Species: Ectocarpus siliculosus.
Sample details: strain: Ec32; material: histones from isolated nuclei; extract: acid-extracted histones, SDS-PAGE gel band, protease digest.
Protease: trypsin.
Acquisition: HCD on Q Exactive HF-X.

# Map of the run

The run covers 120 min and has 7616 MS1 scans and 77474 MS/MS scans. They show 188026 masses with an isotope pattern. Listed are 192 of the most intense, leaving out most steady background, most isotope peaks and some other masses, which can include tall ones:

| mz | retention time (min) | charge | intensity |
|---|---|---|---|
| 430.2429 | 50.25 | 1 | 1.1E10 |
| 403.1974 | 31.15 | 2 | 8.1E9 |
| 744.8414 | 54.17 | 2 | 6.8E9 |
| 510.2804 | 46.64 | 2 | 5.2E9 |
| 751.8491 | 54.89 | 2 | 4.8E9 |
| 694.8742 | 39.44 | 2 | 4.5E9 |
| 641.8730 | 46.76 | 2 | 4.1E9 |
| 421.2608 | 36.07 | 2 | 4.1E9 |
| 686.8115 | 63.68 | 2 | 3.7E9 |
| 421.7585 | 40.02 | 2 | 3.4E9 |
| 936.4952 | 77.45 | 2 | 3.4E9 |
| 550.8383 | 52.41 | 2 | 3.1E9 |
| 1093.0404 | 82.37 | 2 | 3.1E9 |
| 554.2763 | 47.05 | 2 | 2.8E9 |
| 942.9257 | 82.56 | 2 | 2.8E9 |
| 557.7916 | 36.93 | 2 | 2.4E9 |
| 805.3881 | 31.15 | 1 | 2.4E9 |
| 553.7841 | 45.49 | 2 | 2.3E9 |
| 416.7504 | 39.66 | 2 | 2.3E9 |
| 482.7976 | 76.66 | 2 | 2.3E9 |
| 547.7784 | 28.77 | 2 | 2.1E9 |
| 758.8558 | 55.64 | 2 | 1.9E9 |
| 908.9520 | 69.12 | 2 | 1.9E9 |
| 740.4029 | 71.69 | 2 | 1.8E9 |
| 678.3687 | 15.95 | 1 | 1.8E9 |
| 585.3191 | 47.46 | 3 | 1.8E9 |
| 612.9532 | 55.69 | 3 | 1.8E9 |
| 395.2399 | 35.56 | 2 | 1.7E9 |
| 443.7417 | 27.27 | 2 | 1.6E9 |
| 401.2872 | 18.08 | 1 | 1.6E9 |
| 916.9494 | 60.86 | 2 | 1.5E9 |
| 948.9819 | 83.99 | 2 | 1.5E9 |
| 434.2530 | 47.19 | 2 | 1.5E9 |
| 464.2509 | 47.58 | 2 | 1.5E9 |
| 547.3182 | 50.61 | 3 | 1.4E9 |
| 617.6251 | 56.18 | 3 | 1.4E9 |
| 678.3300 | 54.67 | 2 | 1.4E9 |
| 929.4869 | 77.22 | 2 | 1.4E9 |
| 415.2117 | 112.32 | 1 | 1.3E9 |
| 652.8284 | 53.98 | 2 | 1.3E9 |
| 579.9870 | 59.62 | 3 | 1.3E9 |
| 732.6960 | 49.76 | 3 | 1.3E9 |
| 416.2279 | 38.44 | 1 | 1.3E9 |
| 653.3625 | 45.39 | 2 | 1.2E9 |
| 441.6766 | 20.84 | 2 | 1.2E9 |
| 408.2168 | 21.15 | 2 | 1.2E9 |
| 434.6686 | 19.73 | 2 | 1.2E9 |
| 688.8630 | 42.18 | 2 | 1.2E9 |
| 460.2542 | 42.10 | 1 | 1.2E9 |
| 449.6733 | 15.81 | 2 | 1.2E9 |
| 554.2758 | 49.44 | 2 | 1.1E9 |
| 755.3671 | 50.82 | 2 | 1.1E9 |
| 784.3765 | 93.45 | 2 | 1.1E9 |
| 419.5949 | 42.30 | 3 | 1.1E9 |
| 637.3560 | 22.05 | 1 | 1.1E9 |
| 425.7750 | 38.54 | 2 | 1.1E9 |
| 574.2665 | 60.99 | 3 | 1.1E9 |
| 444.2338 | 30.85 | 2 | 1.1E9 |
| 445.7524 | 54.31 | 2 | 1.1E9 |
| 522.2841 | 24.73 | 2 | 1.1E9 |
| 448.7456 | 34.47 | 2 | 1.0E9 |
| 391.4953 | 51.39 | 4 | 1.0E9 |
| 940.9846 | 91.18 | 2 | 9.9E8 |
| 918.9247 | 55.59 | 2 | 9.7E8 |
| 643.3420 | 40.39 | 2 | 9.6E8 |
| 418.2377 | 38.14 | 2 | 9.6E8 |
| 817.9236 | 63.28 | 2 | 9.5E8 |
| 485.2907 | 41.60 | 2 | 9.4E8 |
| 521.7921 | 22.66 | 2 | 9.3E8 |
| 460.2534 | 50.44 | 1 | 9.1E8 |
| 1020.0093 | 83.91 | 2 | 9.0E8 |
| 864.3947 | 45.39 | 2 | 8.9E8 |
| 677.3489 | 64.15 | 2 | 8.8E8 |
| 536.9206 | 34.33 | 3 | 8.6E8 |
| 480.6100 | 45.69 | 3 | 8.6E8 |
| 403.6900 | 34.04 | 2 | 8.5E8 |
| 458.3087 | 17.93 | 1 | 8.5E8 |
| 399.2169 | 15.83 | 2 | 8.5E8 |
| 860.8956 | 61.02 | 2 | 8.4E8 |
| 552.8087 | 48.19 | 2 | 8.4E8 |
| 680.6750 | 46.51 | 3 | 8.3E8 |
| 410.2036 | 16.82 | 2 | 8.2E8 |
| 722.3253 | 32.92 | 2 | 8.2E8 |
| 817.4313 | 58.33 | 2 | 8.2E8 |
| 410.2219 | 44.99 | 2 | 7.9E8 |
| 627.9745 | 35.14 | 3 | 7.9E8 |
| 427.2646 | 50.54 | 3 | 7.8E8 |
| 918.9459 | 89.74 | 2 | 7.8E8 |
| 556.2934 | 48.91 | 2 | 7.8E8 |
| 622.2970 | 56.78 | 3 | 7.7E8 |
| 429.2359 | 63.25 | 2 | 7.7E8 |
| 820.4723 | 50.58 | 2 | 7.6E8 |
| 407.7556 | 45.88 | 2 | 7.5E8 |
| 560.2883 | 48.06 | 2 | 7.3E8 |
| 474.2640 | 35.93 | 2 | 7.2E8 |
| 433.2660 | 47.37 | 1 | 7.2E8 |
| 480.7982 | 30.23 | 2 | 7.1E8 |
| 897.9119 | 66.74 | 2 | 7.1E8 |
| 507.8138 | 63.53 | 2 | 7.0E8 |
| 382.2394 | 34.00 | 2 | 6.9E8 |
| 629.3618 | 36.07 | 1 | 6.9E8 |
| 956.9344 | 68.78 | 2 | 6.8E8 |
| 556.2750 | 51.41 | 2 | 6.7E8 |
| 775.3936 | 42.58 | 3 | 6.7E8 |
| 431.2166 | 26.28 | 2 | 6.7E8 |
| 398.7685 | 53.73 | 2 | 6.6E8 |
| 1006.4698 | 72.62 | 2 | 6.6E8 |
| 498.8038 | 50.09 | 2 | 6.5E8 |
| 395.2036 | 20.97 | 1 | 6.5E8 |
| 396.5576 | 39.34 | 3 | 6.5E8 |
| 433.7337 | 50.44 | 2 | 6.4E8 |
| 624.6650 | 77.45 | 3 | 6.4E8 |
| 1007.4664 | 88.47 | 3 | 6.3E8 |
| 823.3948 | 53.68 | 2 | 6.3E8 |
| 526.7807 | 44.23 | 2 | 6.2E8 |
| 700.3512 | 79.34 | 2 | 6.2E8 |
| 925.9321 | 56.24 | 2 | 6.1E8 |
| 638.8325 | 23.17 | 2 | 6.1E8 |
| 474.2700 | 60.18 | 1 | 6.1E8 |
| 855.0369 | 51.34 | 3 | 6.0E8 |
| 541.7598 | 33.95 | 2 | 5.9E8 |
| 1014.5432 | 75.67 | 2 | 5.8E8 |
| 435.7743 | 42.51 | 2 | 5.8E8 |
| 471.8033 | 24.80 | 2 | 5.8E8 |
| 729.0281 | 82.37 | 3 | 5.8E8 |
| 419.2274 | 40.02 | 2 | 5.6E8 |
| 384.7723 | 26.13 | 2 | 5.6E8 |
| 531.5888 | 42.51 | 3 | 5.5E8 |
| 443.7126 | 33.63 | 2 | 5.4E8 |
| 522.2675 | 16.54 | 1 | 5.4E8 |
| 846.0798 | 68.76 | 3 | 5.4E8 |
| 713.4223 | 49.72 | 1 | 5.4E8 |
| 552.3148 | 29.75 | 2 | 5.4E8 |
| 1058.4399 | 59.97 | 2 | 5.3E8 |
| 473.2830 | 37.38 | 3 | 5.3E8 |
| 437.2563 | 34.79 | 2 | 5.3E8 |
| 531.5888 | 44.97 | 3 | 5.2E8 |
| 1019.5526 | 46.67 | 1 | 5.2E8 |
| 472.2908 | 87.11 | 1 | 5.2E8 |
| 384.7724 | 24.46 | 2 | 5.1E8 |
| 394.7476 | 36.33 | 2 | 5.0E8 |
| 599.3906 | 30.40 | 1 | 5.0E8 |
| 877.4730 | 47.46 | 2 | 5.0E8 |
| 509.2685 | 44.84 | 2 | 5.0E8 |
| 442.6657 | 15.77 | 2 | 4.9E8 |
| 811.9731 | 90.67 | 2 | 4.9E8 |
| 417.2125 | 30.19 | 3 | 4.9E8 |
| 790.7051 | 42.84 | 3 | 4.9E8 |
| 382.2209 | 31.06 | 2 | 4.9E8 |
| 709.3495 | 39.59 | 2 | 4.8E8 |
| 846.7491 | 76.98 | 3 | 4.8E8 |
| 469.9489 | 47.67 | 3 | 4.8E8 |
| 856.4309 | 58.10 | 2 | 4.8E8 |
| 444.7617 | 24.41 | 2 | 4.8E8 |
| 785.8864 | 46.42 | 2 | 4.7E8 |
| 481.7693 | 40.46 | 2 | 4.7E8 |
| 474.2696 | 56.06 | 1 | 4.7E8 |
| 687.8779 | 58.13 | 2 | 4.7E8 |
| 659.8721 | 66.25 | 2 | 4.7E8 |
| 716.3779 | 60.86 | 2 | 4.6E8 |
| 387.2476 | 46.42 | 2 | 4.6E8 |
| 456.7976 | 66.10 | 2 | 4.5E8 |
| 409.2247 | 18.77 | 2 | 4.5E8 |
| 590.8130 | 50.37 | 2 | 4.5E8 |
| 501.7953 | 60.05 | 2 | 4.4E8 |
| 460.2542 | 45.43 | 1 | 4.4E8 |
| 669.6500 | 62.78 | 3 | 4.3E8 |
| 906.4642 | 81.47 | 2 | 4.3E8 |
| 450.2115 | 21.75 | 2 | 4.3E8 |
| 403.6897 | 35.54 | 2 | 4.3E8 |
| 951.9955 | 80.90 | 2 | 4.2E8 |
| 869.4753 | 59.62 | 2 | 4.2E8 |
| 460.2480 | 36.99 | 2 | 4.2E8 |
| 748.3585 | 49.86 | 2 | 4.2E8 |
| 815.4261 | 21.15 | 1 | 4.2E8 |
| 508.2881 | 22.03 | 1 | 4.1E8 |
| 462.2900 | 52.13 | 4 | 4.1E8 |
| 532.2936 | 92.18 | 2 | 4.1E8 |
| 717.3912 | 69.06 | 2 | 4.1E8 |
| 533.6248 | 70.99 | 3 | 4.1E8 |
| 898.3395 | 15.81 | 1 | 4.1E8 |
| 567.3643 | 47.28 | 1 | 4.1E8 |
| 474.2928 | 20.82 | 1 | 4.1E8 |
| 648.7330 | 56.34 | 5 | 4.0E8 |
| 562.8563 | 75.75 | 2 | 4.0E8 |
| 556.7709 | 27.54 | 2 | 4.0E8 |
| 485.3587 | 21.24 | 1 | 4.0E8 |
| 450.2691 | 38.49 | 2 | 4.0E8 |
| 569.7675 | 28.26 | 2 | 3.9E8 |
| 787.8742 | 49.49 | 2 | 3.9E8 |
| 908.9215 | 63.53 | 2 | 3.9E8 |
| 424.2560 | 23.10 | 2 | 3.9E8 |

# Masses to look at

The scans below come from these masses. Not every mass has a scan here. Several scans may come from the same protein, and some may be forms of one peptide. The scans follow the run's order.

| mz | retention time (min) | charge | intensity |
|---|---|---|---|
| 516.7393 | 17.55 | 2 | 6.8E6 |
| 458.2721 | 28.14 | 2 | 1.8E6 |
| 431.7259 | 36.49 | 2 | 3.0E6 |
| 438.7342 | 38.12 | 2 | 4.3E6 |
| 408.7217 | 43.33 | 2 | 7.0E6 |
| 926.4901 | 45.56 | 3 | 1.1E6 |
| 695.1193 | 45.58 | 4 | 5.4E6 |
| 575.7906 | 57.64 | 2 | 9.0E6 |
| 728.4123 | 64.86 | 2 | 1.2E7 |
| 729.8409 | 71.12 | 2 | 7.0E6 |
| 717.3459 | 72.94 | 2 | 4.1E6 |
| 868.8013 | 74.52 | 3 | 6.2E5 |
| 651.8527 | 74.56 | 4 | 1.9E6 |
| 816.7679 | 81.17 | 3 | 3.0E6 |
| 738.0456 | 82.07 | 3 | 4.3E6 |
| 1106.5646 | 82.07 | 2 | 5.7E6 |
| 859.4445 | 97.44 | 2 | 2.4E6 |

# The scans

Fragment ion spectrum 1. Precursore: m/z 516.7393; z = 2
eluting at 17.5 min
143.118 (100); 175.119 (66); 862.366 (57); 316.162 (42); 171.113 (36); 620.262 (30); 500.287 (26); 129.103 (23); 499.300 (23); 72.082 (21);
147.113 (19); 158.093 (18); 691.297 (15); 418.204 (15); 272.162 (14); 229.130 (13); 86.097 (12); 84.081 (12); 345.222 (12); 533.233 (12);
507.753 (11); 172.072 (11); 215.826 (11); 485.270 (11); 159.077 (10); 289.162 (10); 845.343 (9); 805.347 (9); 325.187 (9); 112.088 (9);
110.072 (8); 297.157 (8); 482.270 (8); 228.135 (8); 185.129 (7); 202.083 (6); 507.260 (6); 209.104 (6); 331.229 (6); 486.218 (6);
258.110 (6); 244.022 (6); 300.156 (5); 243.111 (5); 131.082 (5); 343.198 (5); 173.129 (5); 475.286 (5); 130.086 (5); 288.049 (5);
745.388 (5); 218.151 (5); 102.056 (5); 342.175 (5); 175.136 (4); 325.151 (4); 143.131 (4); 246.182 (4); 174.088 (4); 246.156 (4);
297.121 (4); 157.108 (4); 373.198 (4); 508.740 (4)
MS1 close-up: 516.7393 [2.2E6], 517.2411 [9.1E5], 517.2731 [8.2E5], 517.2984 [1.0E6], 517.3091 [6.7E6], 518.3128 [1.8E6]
Best candidate: AVGNASDEGGR
Probability: 99%
Source protein: Uncharacterized protein (Esi_0071_0036, D7G625)
Fragment ions: 143.118 is a2; 175.119 is y1; 862.366 is y9; 171.113 is b2; 620.262 is y6; 72.082 is Imm-V; 158.093 is y1-NH3; 691.297 is y7; 418.204 is y4; 533.233 is y5; 172.072 is internal-GN; 159.077 is internal-AS; 289.162 is y3; 845.343 is y9-NH3; 805.347 is y8; 112.088 is Imm-R-NH3; 228.135 is b3; 243.111 is internal-GNA; 131.082 is internal-AS-CO; 102.056 is Imm-E; 342.175 is b4; 325.151 is b4-NH3; 157.108 is y1-H2O

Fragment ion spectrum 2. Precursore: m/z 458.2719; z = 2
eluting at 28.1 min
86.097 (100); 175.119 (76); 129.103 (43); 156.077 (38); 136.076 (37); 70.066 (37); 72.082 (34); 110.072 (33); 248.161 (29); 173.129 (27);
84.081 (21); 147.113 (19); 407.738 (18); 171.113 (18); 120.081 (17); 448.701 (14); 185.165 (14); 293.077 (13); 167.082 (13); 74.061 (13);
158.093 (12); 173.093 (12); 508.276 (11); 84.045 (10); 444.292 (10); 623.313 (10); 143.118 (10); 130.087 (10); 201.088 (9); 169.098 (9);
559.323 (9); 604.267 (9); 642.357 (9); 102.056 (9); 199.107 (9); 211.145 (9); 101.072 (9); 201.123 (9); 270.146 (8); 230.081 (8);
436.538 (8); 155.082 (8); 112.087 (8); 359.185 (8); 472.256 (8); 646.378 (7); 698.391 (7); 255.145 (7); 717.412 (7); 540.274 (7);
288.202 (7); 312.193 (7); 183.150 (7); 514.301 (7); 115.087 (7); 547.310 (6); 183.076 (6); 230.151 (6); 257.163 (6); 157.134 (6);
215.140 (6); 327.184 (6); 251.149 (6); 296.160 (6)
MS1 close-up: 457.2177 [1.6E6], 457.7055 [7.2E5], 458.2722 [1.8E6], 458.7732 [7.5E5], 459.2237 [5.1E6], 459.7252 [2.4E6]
Best candidate: SLRDGLVR
Probability: 80%
Source protein: Uncharacterized protein (Esi_0071_0036, D7G625), if the peptide is right
Fragment ions: 86.097 is Imm-L/I; 175.119 is y1; 72.082 is Imm-V; 173.129 is a2; 158.093 is y1-NH3; 444.292 is y4; 559.323 is y5; 642.357 is b6; 201.123 is b2; 112.087 is Imm-R-NH3; 472.256 is b4; 698.391 is y6-NH3; 257.163 is y2-NH3
Likely also present: TPAVAVETK (2+), giving 147.113 is y1; 199.107 is b2; 248.161 is y2; 270.146 is b3; 547.310 is y5; 646.378 is y6; 717.412 is y7

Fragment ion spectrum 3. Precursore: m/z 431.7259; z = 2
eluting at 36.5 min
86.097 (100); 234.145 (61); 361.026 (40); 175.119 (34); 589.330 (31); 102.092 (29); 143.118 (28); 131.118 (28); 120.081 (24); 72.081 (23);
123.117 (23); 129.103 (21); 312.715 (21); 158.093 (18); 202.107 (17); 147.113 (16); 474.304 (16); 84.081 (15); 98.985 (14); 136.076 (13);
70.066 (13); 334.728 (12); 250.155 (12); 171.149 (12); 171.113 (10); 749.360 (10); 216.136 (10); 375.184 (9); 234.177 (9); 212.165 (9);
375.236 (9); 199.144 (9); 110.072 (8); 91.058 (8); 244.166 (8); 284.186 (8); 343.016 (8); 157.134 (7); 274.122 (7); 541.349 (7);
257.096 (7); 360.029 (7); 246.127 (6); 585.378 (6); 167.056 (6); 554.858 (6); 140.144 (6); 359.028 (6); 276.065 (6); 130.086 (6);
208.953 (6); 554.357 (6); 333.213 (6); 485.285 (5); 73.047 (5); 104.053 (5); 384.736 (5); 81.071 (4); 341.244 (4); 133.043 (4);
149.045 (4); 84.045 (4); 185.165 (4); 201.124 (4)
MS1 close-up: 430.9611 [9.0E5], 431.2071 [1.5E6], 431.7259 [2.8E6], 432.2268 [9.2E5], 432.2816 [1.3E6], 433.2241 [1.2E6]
Best candidate: LC(+57.02)DVSLR
Probability: 99%
Source protein: Uncharacterized protein (Esi_0071_0036, D7G625)
Fragment ions: 86.097 is Imm-L/I; 175.119 is y1; 589.330 is y5; 72.081 is Imm-V; 158.093 is y1-NH3; 474.304 is y4; 749.360 is y6; 375.184 is y6 2+; 375.236 is y3; 274.122 is b2; 246.127 is a2; 133.043 is Imm-C(cam)

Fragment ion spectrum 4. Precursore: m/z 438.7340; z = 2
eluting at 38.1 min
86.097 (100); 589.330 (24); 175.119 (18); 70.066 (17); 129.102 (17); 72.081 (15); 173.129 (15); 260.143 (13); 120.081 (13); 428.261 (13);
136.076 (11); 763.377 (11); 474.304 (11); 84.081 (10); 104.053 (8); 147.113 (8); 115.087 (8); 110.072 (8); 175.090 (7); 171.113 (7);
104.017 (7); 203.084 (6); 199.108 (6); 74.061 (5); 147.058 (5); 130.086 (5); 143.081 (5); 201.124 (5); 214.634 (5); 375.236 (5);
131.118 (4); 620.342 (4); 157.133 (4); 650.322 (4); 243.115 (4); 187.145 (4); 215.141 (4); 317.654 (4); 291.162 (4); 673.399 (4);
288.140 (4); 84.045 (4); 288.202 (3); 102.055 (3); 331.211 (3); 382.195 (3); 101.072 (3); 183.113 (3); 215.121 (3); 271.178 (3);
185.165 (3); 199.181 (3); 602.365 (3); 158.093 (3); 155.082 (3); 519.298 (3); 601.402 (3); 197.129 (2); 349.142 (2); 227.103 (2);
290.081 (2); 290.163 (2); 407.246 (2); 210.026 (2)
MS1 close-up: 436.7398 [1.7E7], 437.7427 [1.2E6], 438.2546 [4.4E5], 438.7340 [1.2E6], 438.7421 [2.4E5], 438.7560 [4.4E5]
Against scan 3, the neutral mass is about 14.02 Da heavier. The peaks in common include scan 3's y1, y3, y4 and y5. Shifted by that mass, divided by the ion's charge: scan 3's b2 to 288.140, y6 to 763.377, y6 2+ to 382.195.
Best candidate: LC(+71.04)DVSLR
Probability: 90%
Source protein: Uncharacterized protein (Esi_0071_0036, D7G625)
Fragment ions: 86.097 is Imm-L/I; 589.330 is y5; 175.119 is y1; 72.081 is Imm-V; 173.129 is internal-SL-CO; 260.143 is a2; 763.377 is y6; 474.304 is y4; 201.124 is internal-SL; 375.236 is y3; 288.140 is b2; 288.202 is y2; 382.195 is y6 2+; 183.113 is internal-SL-H2O; 271.178 is y2-NH3; 158.093 is y1-NH3; 290.081 is internal-C(+71.04)D

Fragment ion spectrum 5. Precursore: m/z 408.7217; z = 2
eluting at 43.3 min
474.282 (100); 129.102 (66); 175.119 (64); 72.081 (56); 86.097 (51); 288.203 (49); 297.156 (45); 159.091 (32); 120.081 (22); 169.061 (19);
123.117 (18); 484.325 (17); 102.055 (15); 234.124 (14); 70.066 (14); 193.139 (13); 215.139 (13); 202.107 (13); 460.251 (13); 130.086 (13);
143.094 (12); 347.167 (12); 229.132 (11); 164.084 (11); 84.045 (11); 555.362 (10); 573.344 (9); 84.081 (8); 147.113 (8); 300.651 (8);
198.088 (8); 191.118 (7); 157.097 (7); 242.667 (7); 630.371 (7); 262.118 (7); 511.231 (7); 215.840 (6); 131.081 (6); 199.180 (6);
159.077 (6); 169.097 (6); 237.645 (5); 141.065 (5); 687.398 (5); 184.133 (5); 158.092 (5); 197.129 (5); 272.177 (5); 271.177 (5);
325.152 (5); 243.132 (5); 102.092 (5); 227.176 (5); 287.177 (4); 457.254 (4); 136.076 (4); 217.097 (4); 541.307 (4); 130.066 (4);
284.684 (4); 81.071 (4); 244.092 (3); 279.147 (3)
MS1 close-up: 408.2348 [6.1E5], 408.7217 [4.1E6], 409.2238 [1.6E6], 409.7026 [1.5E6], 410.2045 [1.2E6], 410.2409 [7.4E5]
Best candidate: EGGVWLR
Probability: 99%
Source protein: Uncharacterized protein (Esi_0071_0036, D7G625)
Fragment ions: 474.282 is y3; 129.102 is internal-GV-CO; 175.119 is y1; 72.081 is Imm-V; 86.097 is Imm-L/I; 288.203 is y2; 159.091 is Imm-W; 169.061 is b2-H2O; 102.055 is a1; 84.045 is Imm-E-H2O; 157.097 is internal-GV; 630.371 is y5; 511.231 is b5-H2O; 159.077 is a2; 687.398 is y6; 158.092 is y1-NH3; 271.177 is y2-NH3; 325.152 is b4-H2O; 287.177 is y4 2+; 457.254 is y3-NH3; 244.092 is b3

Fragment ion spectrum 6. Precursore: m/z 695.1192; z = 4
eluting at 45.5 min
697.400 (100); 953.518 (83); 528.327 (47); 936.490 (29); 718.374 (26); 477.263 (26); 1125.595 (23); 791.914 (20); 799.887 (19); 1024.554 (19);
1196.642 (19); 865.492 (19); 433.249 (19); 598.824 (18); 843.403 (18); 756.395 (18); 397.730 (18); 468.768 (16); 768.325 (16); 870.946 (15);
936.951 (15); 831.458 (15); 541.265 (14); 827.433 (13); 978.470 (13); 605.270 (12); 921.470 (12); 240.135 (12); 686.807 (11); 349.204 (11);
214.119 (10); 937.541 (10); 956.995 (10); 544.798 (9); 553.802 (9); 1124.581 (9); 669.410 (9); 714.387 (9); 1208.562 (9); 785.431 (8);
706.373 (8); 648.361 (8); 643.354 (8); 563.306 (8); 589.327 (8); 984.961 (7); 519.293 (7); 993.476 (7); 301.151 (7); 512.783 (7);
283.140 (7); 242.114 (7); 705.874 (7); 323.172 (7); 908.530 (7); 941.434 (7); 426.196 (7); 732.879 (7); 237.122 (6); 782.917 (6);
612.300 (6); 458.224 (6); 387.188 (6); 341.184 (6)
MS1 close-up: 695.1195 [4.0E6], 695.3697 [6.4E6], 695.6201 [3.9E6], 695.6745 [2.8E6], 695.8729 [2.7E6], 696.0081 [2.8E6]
Best candidate: LRELGQPAATSAATDVATAPAAADPQRK
Probability: 99%
Source protein: Uncharacterized protein (Esi_0071_0036, D7G625)
Fragment ions: 697.400 is b6; 953.518 is y9; 528.327 is y4; 936.490 is y9-NH3; 477.263 is y9 2+; 1125.595 is y11; 791.914 is y16 2+; 1024.554 is y10; 1196.642 is y12; 865.492 is b8; 433.249 is b8 2+; 598.824 is y12 2+; 756.395 is y15 2+; 397.730 is b7 2+; 468.768 is b9 2+; 870.946 is y18 2+; 827.433 is y17 2+; 921.470 is y19 2+; 240.135 is internal-PAA; 349.204 is b6 2+; 956.995 is y20 2+; 553.802 is b11-H2O 2+; 1124.581 is y24-H2O 2+; 669.410 is a6; 714.387 is y6; 785.431 is y7; 706.373 is y14 2+ isotope; 648.361 is y13 2+; 643.354 is y5; 563.306 is y11 2+; 589.327 is b12-H2O 2+; 519.293 is b10 2+; 512.783 is y10 2+; 283.140 is internal-GQP; 705.874 is y14 2+; 426.196 is internal-PAAAD; 732.879 is b15-H2O 2+; 387.188 is internal-ATDV; 341.184 is internal-PAAT
Likely also present: VNSVSPGHVETPIYGEM(+15.99)PR (3+), giving 214.119 is b2; 301.151 is b3; 605.270 is y5; 978.470 is y8; 1208.562 is y10

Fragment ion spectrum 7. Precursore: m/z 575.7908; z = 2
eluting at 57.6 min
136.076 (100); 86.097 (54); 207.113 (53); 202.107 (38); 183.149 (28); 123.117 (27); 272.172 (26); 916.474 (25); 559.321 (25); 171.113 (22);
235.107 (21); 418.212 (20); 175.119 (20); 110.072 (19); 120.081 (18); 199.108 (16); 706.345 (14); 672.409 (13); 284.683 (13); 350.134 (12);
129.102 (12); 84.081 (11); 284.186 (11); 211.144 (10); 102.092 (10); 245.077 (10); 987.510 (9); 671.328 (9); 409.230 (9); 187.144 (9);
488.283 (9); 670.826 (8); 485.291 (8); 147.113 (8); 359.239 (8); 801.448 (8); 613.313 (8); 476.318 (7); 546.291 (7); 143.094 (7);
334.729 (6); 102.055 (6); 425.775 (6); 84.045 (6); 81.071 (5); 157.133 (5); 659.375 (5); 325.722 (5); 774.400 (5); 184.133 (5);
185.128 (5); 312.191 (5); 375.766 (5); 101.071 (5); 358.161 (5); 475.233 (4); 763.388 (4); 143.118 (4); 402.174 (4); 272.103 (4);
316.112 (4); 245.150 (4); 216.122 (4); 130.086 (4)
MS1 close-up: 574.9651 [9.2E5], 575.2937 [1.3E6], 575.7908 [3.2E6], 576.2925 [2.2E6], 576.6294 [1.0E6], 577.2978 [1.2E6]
Best candidate: YADELAEALR
Probability: 99%
Source protein: Uncharacterized protein (Esi_0071_0036, D7G625)
Fragment ions: 136.076 is Imm-Y; 86.097 is Imm-L/I; 207.113 is a2; 916.474 is y8; 559.321 is y5; 235.107 is b2; 175.119 is y1; 672.409 is y6; 350.134 is b3; 245.077 is internal-DE; 987.510 is y9; 488.283 is y4; 359.239 is y3; 801.448 is y7; 102.055 is Imm-E; 84.045 is Imm-E-H2O; 157.133 is internal-LA-CO; 185.128 is internal-LA; 358.161 is internal-DEL; 316.112 is internal-ADE

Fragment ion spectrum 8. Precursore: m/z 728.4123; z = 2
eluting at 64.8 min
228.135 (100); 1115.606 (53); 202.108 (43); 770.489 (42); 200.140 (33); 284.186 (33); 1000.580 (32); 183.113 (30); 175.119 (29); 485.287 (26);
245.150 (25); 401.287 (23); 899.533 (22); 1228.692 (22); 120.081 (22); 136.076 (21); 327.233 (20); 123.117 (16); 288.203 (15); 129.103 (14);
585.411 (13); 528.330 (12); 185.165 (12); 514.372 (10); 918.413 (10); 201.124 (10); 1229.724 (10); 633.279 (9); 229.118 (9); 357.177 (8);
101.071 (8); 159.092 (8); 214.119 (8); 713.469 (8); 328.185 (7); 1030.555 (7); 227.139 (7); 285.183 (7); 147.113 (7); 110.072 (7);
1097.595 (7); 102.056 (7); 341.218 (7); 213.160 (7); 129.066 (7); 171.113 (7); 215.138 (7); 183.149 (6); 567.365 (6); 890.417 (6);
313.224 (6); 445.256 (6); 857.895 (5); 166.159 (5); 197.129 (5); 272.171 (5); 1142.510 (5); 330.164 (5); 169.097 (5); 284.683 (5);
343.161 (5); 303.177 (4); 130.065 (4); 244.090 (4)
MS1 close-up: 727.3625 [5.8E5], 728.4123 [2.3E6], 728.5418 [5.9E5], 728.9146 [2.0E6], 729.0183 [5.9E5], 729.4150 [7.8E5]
Best candidate: GAVLDTEGQAIILR
Probability: 99%
Source protein: Uncharacterized protein (Esi_0071_0036, D7G625)
Fragment ions: 228.135 is b3; 1115.606 is y10; 770.489 is y7; 200.140 is a3; 1000.580 is y9; 175.119 is y1; 401.287 is y3; 899.533 is y8; 1228.692 is y11; 288.203 is y2; 585.411 is y5; 185.165 is internal-VL-CO; 514.372 is y4; 201.124 is internal-LD-CO; 229.118 is internal-LD; 101.071 is a2; 713.469 is y6; 328.185 is internal-VLD; 1097.595 is y10-H2O; 102.056 is Imm-E; 341.218 is b4; 213.160 is internal-VL; 129.066 is b2; 171.113 is internal-AV; 313.224 is a4; 330.164 is internal-LDT

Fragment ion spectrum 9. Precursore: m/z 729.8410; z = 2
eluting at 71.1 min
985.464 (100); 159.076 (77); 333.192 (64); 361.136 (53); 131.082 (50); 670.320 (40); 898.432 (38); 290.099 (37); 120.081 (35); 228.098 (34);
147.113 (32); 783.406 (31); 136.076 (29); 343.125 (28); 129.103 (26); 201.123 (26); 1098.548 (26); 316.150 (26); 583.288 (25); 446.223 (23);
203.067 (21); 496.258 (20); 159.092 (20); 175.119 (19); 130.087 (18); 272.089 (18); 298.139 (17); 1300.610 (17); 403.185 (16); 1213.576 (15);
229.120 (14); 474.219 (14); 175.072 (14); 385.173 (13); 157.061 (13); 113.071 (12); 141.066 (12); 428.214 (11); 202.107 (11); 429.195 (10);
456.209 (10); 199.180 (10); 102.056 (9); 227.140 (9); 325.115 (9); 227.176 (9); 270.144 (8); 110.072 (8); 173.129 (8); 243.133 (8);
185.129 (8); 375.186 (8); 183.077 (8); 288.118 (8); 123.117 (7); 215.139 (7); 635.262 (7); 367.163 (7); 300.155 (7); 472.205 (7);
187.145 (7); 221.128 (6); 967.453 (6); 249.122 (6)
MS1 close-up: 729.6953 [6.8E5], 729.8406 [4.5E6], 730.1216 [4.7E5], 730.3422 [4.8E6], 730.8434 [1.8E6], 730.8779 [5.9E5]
Best candidate: ASSDLSDLSSYWK
Probability: 99%
Source protein: Uncharacterized protein (Esi_0071_0036, D7G625)
Fragment ions: 985.464 is y8; 159.076 is b2; 333.192 is y2; 361.136 is b4; 131.082 is a2; 670.320 is y5; 898.432 is y7; 290.099 is internal-SSD; 228.098 is b3-H2O; 147.113 is y1; 783.406 is y6; 136.076 is Imm-Y; 343.125 is b4-H2O; 129.103 is y1-H2O; 201.123 is internal-LS; 1098.548 is y9; 316.150 is internal-SDL; 583.288 is y4; 446.223 is a5; 203.067 is internal-SD; 496.258 is y3; 159.092 is Imm-W; 130.087 is y1-NH3; 272.089 is internal-SSD-H2O; 298.139 is internal-SDL-H2O; 1300.610 is y11; 403.185 is internal-SSDL; 1213.576 is y10; 229.120 is internal-DL; 474.219 is b5; 175.072 is internal-SS; 157.061 is internal-SS-H2O; 141.066 is b2-H2O; 456.209 is b5-H2O; 173.129 is internal-LS-CO; 967.453 is y8-H2O

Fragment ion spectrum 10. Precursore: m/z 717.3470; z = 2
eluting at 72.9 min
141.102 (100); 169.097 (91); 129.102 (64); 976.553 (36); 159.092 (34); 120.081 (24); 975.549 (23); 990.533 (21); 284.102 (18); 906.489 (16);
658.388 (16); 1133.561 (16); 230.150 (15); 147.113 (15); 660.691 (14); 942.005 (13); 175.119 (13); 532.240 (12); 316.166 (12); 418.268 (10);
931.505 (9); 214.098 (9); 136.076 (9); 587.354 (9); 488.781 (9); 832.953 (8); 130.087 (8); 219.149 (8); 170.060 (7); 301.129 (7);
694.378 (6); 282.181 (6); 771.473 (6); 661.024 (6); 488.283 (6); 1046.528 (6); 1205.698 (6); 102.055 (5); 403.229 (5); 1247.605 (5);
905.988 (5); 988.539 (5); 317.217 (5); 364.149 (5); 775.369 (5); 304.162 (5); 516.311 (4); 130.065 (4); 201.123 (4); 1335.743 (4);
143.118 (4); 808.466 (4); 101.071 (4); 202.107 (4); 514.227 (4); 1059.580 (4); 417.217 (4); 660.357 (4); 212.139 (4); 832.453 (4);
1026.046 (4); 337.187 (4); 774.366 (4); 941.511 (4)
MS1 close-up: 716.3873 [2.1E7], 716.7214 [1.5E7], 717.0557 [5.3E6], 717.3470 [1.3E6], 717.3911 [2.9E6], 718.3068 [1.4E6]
Best candidate: WNSDC(+57.02)LAALVER
Probability: 99%
Source protein: Uncharacterized protein (Esi_0071_0036, D7G625)
Fragment ions: 159.092 is Imm-W; 284.102 is b2-NH3; 658.388 is y6; 1133.561 is y10; 175.119 is y1; 931.505 is y8; 587.354 is y5; 301.129 is b2; 771.473 is y7; 1046.528 is y9; 102.055 is Imm-E; 403.229 is y3; 1247.605 is y11; 304.162 is y2; 516.311 is y4

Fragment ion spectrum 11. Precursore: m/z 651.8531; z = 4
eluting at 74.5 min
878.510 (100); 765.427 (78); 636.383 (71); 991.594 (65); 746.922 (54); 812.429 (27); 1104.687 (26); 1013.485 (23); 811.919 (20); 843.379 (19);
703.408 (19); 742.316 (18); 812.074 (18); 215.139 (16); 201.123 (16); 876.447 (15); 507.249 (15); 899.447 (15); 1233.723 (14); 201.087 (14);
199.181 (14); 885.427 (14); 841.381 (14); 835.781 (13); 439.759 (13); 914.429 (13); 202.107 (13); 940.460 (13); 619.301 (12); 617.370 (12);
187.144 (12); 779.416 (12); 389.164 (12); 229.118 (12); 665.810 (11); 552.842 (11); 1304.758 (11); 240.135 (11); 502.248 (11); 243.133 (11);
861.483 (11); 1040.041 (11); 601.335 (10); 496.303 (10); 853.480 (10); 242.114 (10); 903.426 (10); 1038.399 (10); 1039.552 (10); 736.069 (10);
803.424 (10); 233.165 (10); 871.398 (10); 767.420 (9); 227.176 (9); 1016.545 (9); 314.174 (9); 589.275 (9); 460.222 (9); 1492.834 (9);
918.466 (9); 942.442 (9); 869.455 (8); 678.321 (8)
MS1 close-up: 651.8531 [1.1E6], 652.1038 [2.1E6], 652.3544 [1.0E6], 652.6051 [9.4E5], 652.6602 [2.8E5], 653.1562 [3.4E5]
Best candidate: VAVEKDQENVSTAELLLEGYLKR
Probability: 99%
Source protein: Uncharacterized protein (Esi_0071_0036, D7G625)
Fragment ions: 878.510 is y7; 765.427 is y6; 636.383 is y5; 991.594 is y8; 746.922 is y13 2+; 1104.687 is y9; 1013.485 is b9; 703.408 is y12 2+; 215.139 is internal-EL-CO; 201.123 is internal-VE-CO; 507.249 is b9 2+; 899.447 is b8; 1233.723 is y10; 201.087 is internal-AE; 199.181 is internal-LL-CO; 835.781 is y22 3+; 439.759 is y7 2+; 617.370 is y10 2+; 389.164 is internal-STAE; 229.118 is internal-VE; 552.842 is y9 2+; 1304.758 is y11; 243.133 is internal-EL; 861.483 is y7-NH3; 496.303 is y8 2+; 853.480 is y15 2+; 1039.552 is y18 2+; 736.069 is y19 3+; 227.176 is internal-LL; 314.174 is internal-AEL; 1492.834 is y13

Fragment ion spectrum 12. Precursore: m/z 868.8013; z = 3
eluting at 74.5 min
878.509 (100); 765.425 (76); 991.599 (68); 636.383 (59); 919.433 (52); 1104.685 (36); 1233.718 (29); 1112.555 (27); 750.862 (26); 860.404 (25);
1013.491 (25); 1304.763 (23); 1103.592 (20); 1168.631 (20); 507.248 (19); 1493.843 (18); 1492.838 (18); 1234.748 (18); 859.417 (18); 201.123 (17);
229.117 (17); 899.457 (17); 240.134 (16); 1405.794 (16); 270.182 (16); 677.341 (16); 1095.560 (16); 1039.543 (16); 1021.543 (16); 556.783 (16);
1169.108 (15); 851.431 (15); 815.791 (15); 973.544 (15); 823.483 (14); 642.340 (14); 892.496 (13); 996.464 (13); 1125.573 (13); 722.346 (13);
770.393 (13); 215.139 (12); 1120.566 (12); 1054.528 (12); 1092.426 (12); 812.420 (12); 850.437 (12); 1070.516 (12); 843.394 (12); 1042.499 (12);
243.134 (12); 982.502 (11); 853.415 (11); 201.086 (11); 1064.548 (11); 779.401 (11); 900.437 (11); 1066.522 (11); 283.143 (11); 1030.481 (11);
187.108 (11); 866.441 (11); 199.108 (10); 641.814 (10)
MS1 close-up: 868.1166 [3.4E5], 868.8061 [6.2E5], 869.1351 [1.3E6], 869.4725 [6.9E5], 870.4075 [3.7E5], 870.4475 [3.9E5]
The same neutral mass as scan 11, in a different charge state and at about the same time. Recurring here: scan 11's y6, y7, y8, y9, y10, y11, y13 and y18 2+.
Best candidate: VAVEKDQENVSTAELLLEGYLKR
Probability: 99%
Source protein: Uncharacterized protein (Esi_0071_0036, D7G625)
Fragment ions: 878.509 is y7; 765.425 is y6; 991.599 is y8; 636.383 is y5; 1104.685 is y9; 1233.718 is y10; 1112.555 is b10; 750.862 is b14 2+; 1013.491 is b9; 1304.763 is y11; 1103.592 is y19 2+; 507.248 is b9 2+; 1493.843 is y13 isotope; 1492.838 is y13; 201.123 is internal-VE-CO; 229.117 is internal-VE; 899.457 is b8; 1405.794 is y12; 270.182 is b3; 677.341 is b13-H2O 2+; 1039.543 is y18 2+; 556.783 is b10 2+; 642.340 is b6; 996.464 is b9-NH3; 215.139 is internal-EL-CO; 243.134 is internal-EL; 201.086 is internal-AE; 187.108 is internal-VS; 641.814 is b12-H2O 2+

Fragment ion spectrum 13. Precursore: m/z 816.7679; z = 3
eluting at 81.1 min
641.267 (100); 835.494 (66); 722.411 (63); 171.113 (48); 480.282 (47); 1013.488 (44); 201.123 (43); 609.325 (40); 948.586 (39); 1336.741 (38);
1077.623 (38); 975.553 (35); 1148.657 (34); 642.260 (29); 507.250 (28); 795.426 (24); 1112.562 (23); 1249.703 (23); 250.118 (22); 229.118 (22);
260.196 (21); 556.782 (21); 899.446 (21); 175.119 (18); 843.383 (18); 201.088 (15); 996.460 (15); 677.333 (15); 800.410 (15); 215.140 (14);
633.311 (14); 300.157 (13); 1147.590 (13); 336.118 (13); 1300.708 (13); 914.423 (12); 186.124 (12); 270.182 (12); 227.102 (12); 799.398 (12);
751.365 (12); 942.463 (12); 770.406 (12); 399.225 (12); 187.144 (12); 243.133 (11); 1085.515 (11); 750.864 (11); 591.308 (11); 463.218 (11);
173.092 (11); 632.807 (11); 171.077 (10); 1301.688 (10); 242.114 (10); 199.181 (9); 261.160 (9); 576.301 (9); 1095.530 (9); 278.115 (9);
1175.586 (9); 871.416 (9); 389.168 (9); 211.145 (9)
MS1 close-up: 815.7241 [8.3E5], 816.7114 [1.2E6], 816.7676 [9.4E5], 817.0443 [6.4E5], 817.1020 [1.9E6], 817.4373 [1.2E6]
Compared with scan 12, this peptide measures about 156.10 Da lighter. Shared peaks include that scan's b3, b8, b9, b9 2+, b10, b10 2+ and b14 2+. Moved by the same mass: that scan's y5 to 480.282 (y4 here), y6 to 609.325 (y5 here), y7 to 722.411 (y6 here), y8 to 835.494 (y7 here), y9 to 948.586 (y8 here).
Best candidate: VAVEKDQENVSTAELLLEGYLK
Probability: 99%
Source protein: Uncharacterized protein (Esi_0071_0036, D7G625)
Fragment ions: 835.494 is y7; 722.411 is y6; 171.113 is b2; 480.282 is y4; 1013.488 is b9; 201.123 is internal-VE-CO; 609.325 is y5; 948.586 is y8; 1336.741 is y12; 1077.623 is y9; 1148.657 is y10; 507.250 is b9 2+; 1112.562 is b10; 1249.703 is y11; 229.118 is internal-VE; 260.196 is y2; 556.782 is b10 2+; 899.446 is b8; 201.088 is internal-AE; 996.460 is b9-NH3; 677.333 is b13-H2O 2+; 215.140 is internal-EL-CO; 300.157 is internal-AVE; 270.182 is b3; 751.365 is b14 2+ isotope; 770.406 is b7; 399.225 is b4; 243.133 is internal-EL; 750.864 is b14 2+; 463.218 is internal-LEGY; 173.092 is internal-TA; 1095.530 is b10-NH3; 389.168 is internal-STAE

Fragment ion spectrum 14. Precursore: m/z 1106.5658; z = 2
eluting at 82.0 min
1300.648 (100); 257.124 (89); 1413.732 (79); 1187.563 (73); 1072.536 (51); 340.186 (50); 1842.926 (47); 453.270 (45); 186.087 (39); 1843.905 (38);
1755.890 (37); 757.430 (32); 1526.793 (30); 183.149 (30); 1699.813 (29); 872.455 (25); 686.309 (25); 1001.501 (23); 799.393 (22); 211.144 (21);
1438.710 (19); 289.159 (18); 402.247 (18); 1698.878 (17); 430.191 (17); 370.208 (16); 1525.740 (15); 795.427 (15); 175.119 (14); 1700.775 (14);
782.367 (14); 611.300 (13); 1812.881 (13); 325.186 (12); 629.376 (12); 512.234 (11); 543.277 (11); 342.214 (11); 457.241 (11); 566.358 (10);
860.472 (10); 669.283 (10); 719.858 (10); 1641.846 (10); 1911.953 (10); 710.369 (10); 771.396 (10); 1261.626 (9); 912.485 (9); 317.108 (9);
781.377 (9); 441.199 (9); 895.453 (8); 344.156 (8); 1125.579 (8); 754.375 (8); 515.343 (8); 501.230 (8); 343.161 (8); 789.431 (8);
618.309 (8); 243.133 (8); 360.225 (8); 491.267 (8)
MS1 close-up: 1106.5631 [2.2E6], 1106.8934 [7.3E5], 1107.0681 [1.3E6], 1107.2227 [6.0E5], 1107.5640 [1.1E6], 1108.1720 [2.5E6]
Best candidate: ANALSGGDIILDAEDQNLLNR
Probability: 99%
Source protein: Uncharacterized protein (Esi_0071_0036, D7G625)
Fragment ions: 1300.648 is y11; 257.124 is b3; 1413.732 is y12; 1187.563 is y10; 1072.536 is y9; 1842.926 is y17; 186.087 is b2; 1755.890 is y16; 757.430 is y6; 872.455 is y7; 686.309 is b8; 1001.501 is y8; 799.393 is b9; 289.159 is y2; 402.247 is y3; 1698.878 is y15; 370.208 is b4; 175.119 is y1; 782.367 is b9-NH3; 629.376 is y5; 342.214 is a4; 457.241 is b5; 669.283 is b8-NH3; 1641.846 is y14; 771.396 is a9; 912.485 is b10; 317.108 is internal-SGGD; 781.377 is b9-H2O; 895.453 is b10-NH3; 343.161 is internal-GGDI

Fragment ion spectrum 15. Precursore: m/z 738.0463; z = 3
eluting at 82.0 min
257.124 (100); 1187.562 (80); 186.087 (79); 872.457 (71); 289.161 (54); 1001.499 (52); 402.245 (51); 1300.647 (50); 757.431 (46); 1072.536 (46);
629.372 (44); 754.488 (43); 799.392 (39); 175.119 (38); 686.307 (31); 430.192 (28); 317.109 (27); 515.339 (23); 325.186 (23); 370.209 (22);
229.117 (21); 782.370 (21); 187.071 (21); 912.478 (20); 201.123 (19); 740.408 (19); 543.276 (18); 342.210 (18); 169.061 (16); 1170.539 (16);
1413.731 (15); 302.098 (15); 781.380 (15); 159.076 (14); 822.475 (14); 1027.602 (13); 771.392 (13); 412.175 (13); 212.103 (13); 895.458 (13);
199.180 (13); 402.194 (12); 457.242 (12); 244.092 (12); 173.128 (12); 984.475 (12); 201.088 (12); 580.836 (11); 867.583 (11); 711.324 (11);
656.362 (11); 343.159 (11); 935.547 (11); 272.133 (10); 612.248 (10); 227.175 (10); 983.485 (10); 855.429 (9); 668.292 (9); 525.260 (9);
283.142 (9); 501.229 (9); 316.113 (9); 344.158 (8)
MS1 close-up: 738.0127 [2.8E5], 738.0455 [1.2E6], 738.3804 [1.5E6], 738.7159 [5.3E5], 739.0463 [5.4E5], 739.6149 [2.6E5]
The same neutral mass as scan 14, at another charge and at about the same time. Recurring here: scan 14's y5, y6, y7, y8, y9, y10, y11 and y12.
Best candidate: ANALSGGDIILDAEDQNLLNR
Probability: 99%
Source protein: Uncharacterized protein (Esi_0071_0036, D7G625)
Fragment ions: 257.124 is b3; 1187.562 is y10; 186.087 is b2; 872.457 is y7; 289.161 is y2; 1001.499 is y8; 402.245 is y3; 1300.647 is y11; 757.431 is y6; 1072.536 is y9; 629.372 is y5; 799.392 is b9; 175.119 is y1; 686.307 is b8; 317.109 is internal-SGGD; 370.209 is b4; 229.117 is internal-DI; 782.370 is b9-NH3; 187.071 is internal-DA; 912.478 is b10; 201.123 is internal-LS; 740.408 is y6-NH3; 169.061 is b2-NH3; 1170.539 is y10-NH3; 1413.731 is y12; 781.380 is b9-H2O; 159.076 is internal-DA-CO; 895.458 is b10-NH3; 199.180 is internal-II-CO; 457.242 is b5; 244.092 is internal-DQ; 173.128 is internal-LS-CO; 984.475 is y8-NH3; 201.088 is internal-AE; 343.159 is internal-GGDI; 272.133 is y2-NH3; 227.175 is internal-II; 983.485 is y8-H2O; 855.429 is y7-NH3; 668.292 is b8-H2O; 316.113 is internal-DAE

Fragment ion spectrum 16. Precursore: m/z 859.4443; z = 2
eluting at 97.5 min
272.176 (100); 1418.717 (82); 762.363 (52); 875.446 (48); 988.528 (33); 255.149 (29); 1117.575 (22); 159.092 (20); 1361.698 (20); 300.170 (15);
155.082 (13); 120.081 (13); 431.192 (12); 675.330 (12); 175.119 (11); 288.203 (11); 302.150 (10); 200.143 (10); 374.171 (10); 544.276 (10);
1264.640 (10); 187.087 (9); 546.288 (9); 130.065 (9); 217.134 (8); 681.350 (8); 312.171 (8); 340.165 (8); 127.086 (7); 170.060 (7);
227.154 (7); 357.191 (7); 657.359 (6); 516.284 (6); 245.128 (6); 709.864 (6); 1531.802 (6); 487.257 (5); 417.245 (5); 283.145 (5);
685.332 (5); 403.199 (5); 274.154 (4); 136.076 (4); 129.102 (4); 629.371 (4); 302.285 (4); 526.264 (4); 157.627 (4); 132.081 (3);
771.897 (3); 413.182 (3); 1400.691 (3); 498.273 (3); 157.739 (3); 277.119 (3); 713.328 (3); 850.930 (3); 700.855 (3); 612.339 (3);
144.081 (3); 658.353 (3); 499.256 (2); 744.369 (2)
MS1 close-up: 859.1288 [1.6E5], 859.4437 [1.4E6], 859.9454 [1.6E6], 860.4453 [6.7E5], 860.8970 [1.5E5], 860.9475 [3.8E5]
Best candidate: WIGPFELLSEEELR
Probability: 99%
Source protein: Uncharacterized protein (Esi_0071_0036, D7G625)
Fragment ions: 272.176 is a2; 1418.717 is y12; 762.363 is y6; 875.446 is y7; 988.528 is y8; 1117.575 is y9; 159.092 is Imm-W; 1361.698 is y11; 300.170 is b2; 155.082 is internal-GP; 120.081 is Imm-F; 431.192 is internal-GPFE; 675.330 is y5; 175.119 is y1; 288.203 is y2; 302.150 is internal-GPF; 374.171 is internal-PFE; 1264.640 is y10; 546.288 is y4; 217.134 is internal-PF-CO; 681.350 is y11 2+; 127.086 is internal-GP-CO; 357.191 is b3; 245.128 is internal-PF; 709.864 is y12 2+; 1531.802 is y13; 487.257 is internal-PFEL; 417.245 is y3; 277.119 is internal-FE; 850.930 is prec-NH3 2+; 700.855 is y12-H2O 2+

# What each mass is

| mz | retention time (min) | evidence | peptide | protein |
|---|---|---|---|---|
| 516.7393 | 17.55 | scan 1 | AVGNASDEGGR | Uncharacterized protein (D7G625) |
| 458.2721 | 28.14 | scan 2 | SLRDGLVR (uncertain) | Uncharacterized protein (D7G625), if the peptide is right |
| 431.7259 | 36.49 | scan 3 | LC(+57.02)DVSLR | Uncharacterized protein (D7G625) |
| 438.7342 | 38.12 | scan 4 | LC(+71.04)DVSLR | Uncharacterized protein (D7G625) |
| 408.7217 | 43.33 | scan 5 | EGGVWLR | Uncharacterized protein (D7G625) |
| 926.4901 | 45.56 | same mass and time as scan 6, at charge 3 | LRELGQPAATSAATDVATAPAAADPQRK | Uncharacterized protein (D7G625) |
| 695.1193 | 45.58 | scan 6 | LRELGQPAATSAATDVATAPAAADPQRK | Uncharacterized protein (D7G625) |
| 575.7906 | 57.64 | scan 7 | YADELAEALR | Uncharacterized protein (D7G625) |
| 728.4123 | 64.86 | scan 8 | GAVLDTEGQAIILR | Uncharacterized protein (D7G625) |
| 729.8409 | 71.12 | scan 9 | ASSDLSDLSSYWK | Uncharacterized protein (D7G625) |
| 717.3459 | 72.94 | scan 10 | WNSDC(+57.02)LAALVER | Uncharacterized protein (D7G625) |
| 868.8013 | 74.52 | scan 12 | VAVEKDQENVSTAELLLEGYLKR | Uncharacterized protein (D7G625) |
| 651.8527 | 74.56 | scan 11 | VAVEKDQENVSTAELLLEGYLKR | Uncharacterized protein (D7G625) |
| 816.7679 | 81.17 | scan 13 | VAVEKDQENVSTAELLLEGYLK | Uncharacterized protein (D7G625) |
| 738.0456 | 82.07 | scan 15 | ANALSGGDIILDAEDQNLLNR | Uncharacterized protein (D7G625) |
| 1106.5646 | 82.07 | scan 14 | ANALSGGDIILDAEDQNLLNR | Uncharacterized protein (D7G625) |
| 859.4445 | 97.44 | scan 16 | WIGPFELLSEEELR | Uncharacterized protein (D7G625) |

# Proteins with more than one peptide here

- Scans 1, 3, 4, 5, 6, 7, 8, 9, 10, 11, 12, 13, 14, 15 and 16: 12 peptides of Uncharacterized protein (Esi_0071_0036, D7G625). These scans cover residues 60-73, 121-132, 136-146, 161-167, 196-258, 322-331, 364-370, 379-391 and 421-443 of its 2152 residues. Scan 2 may belong here too.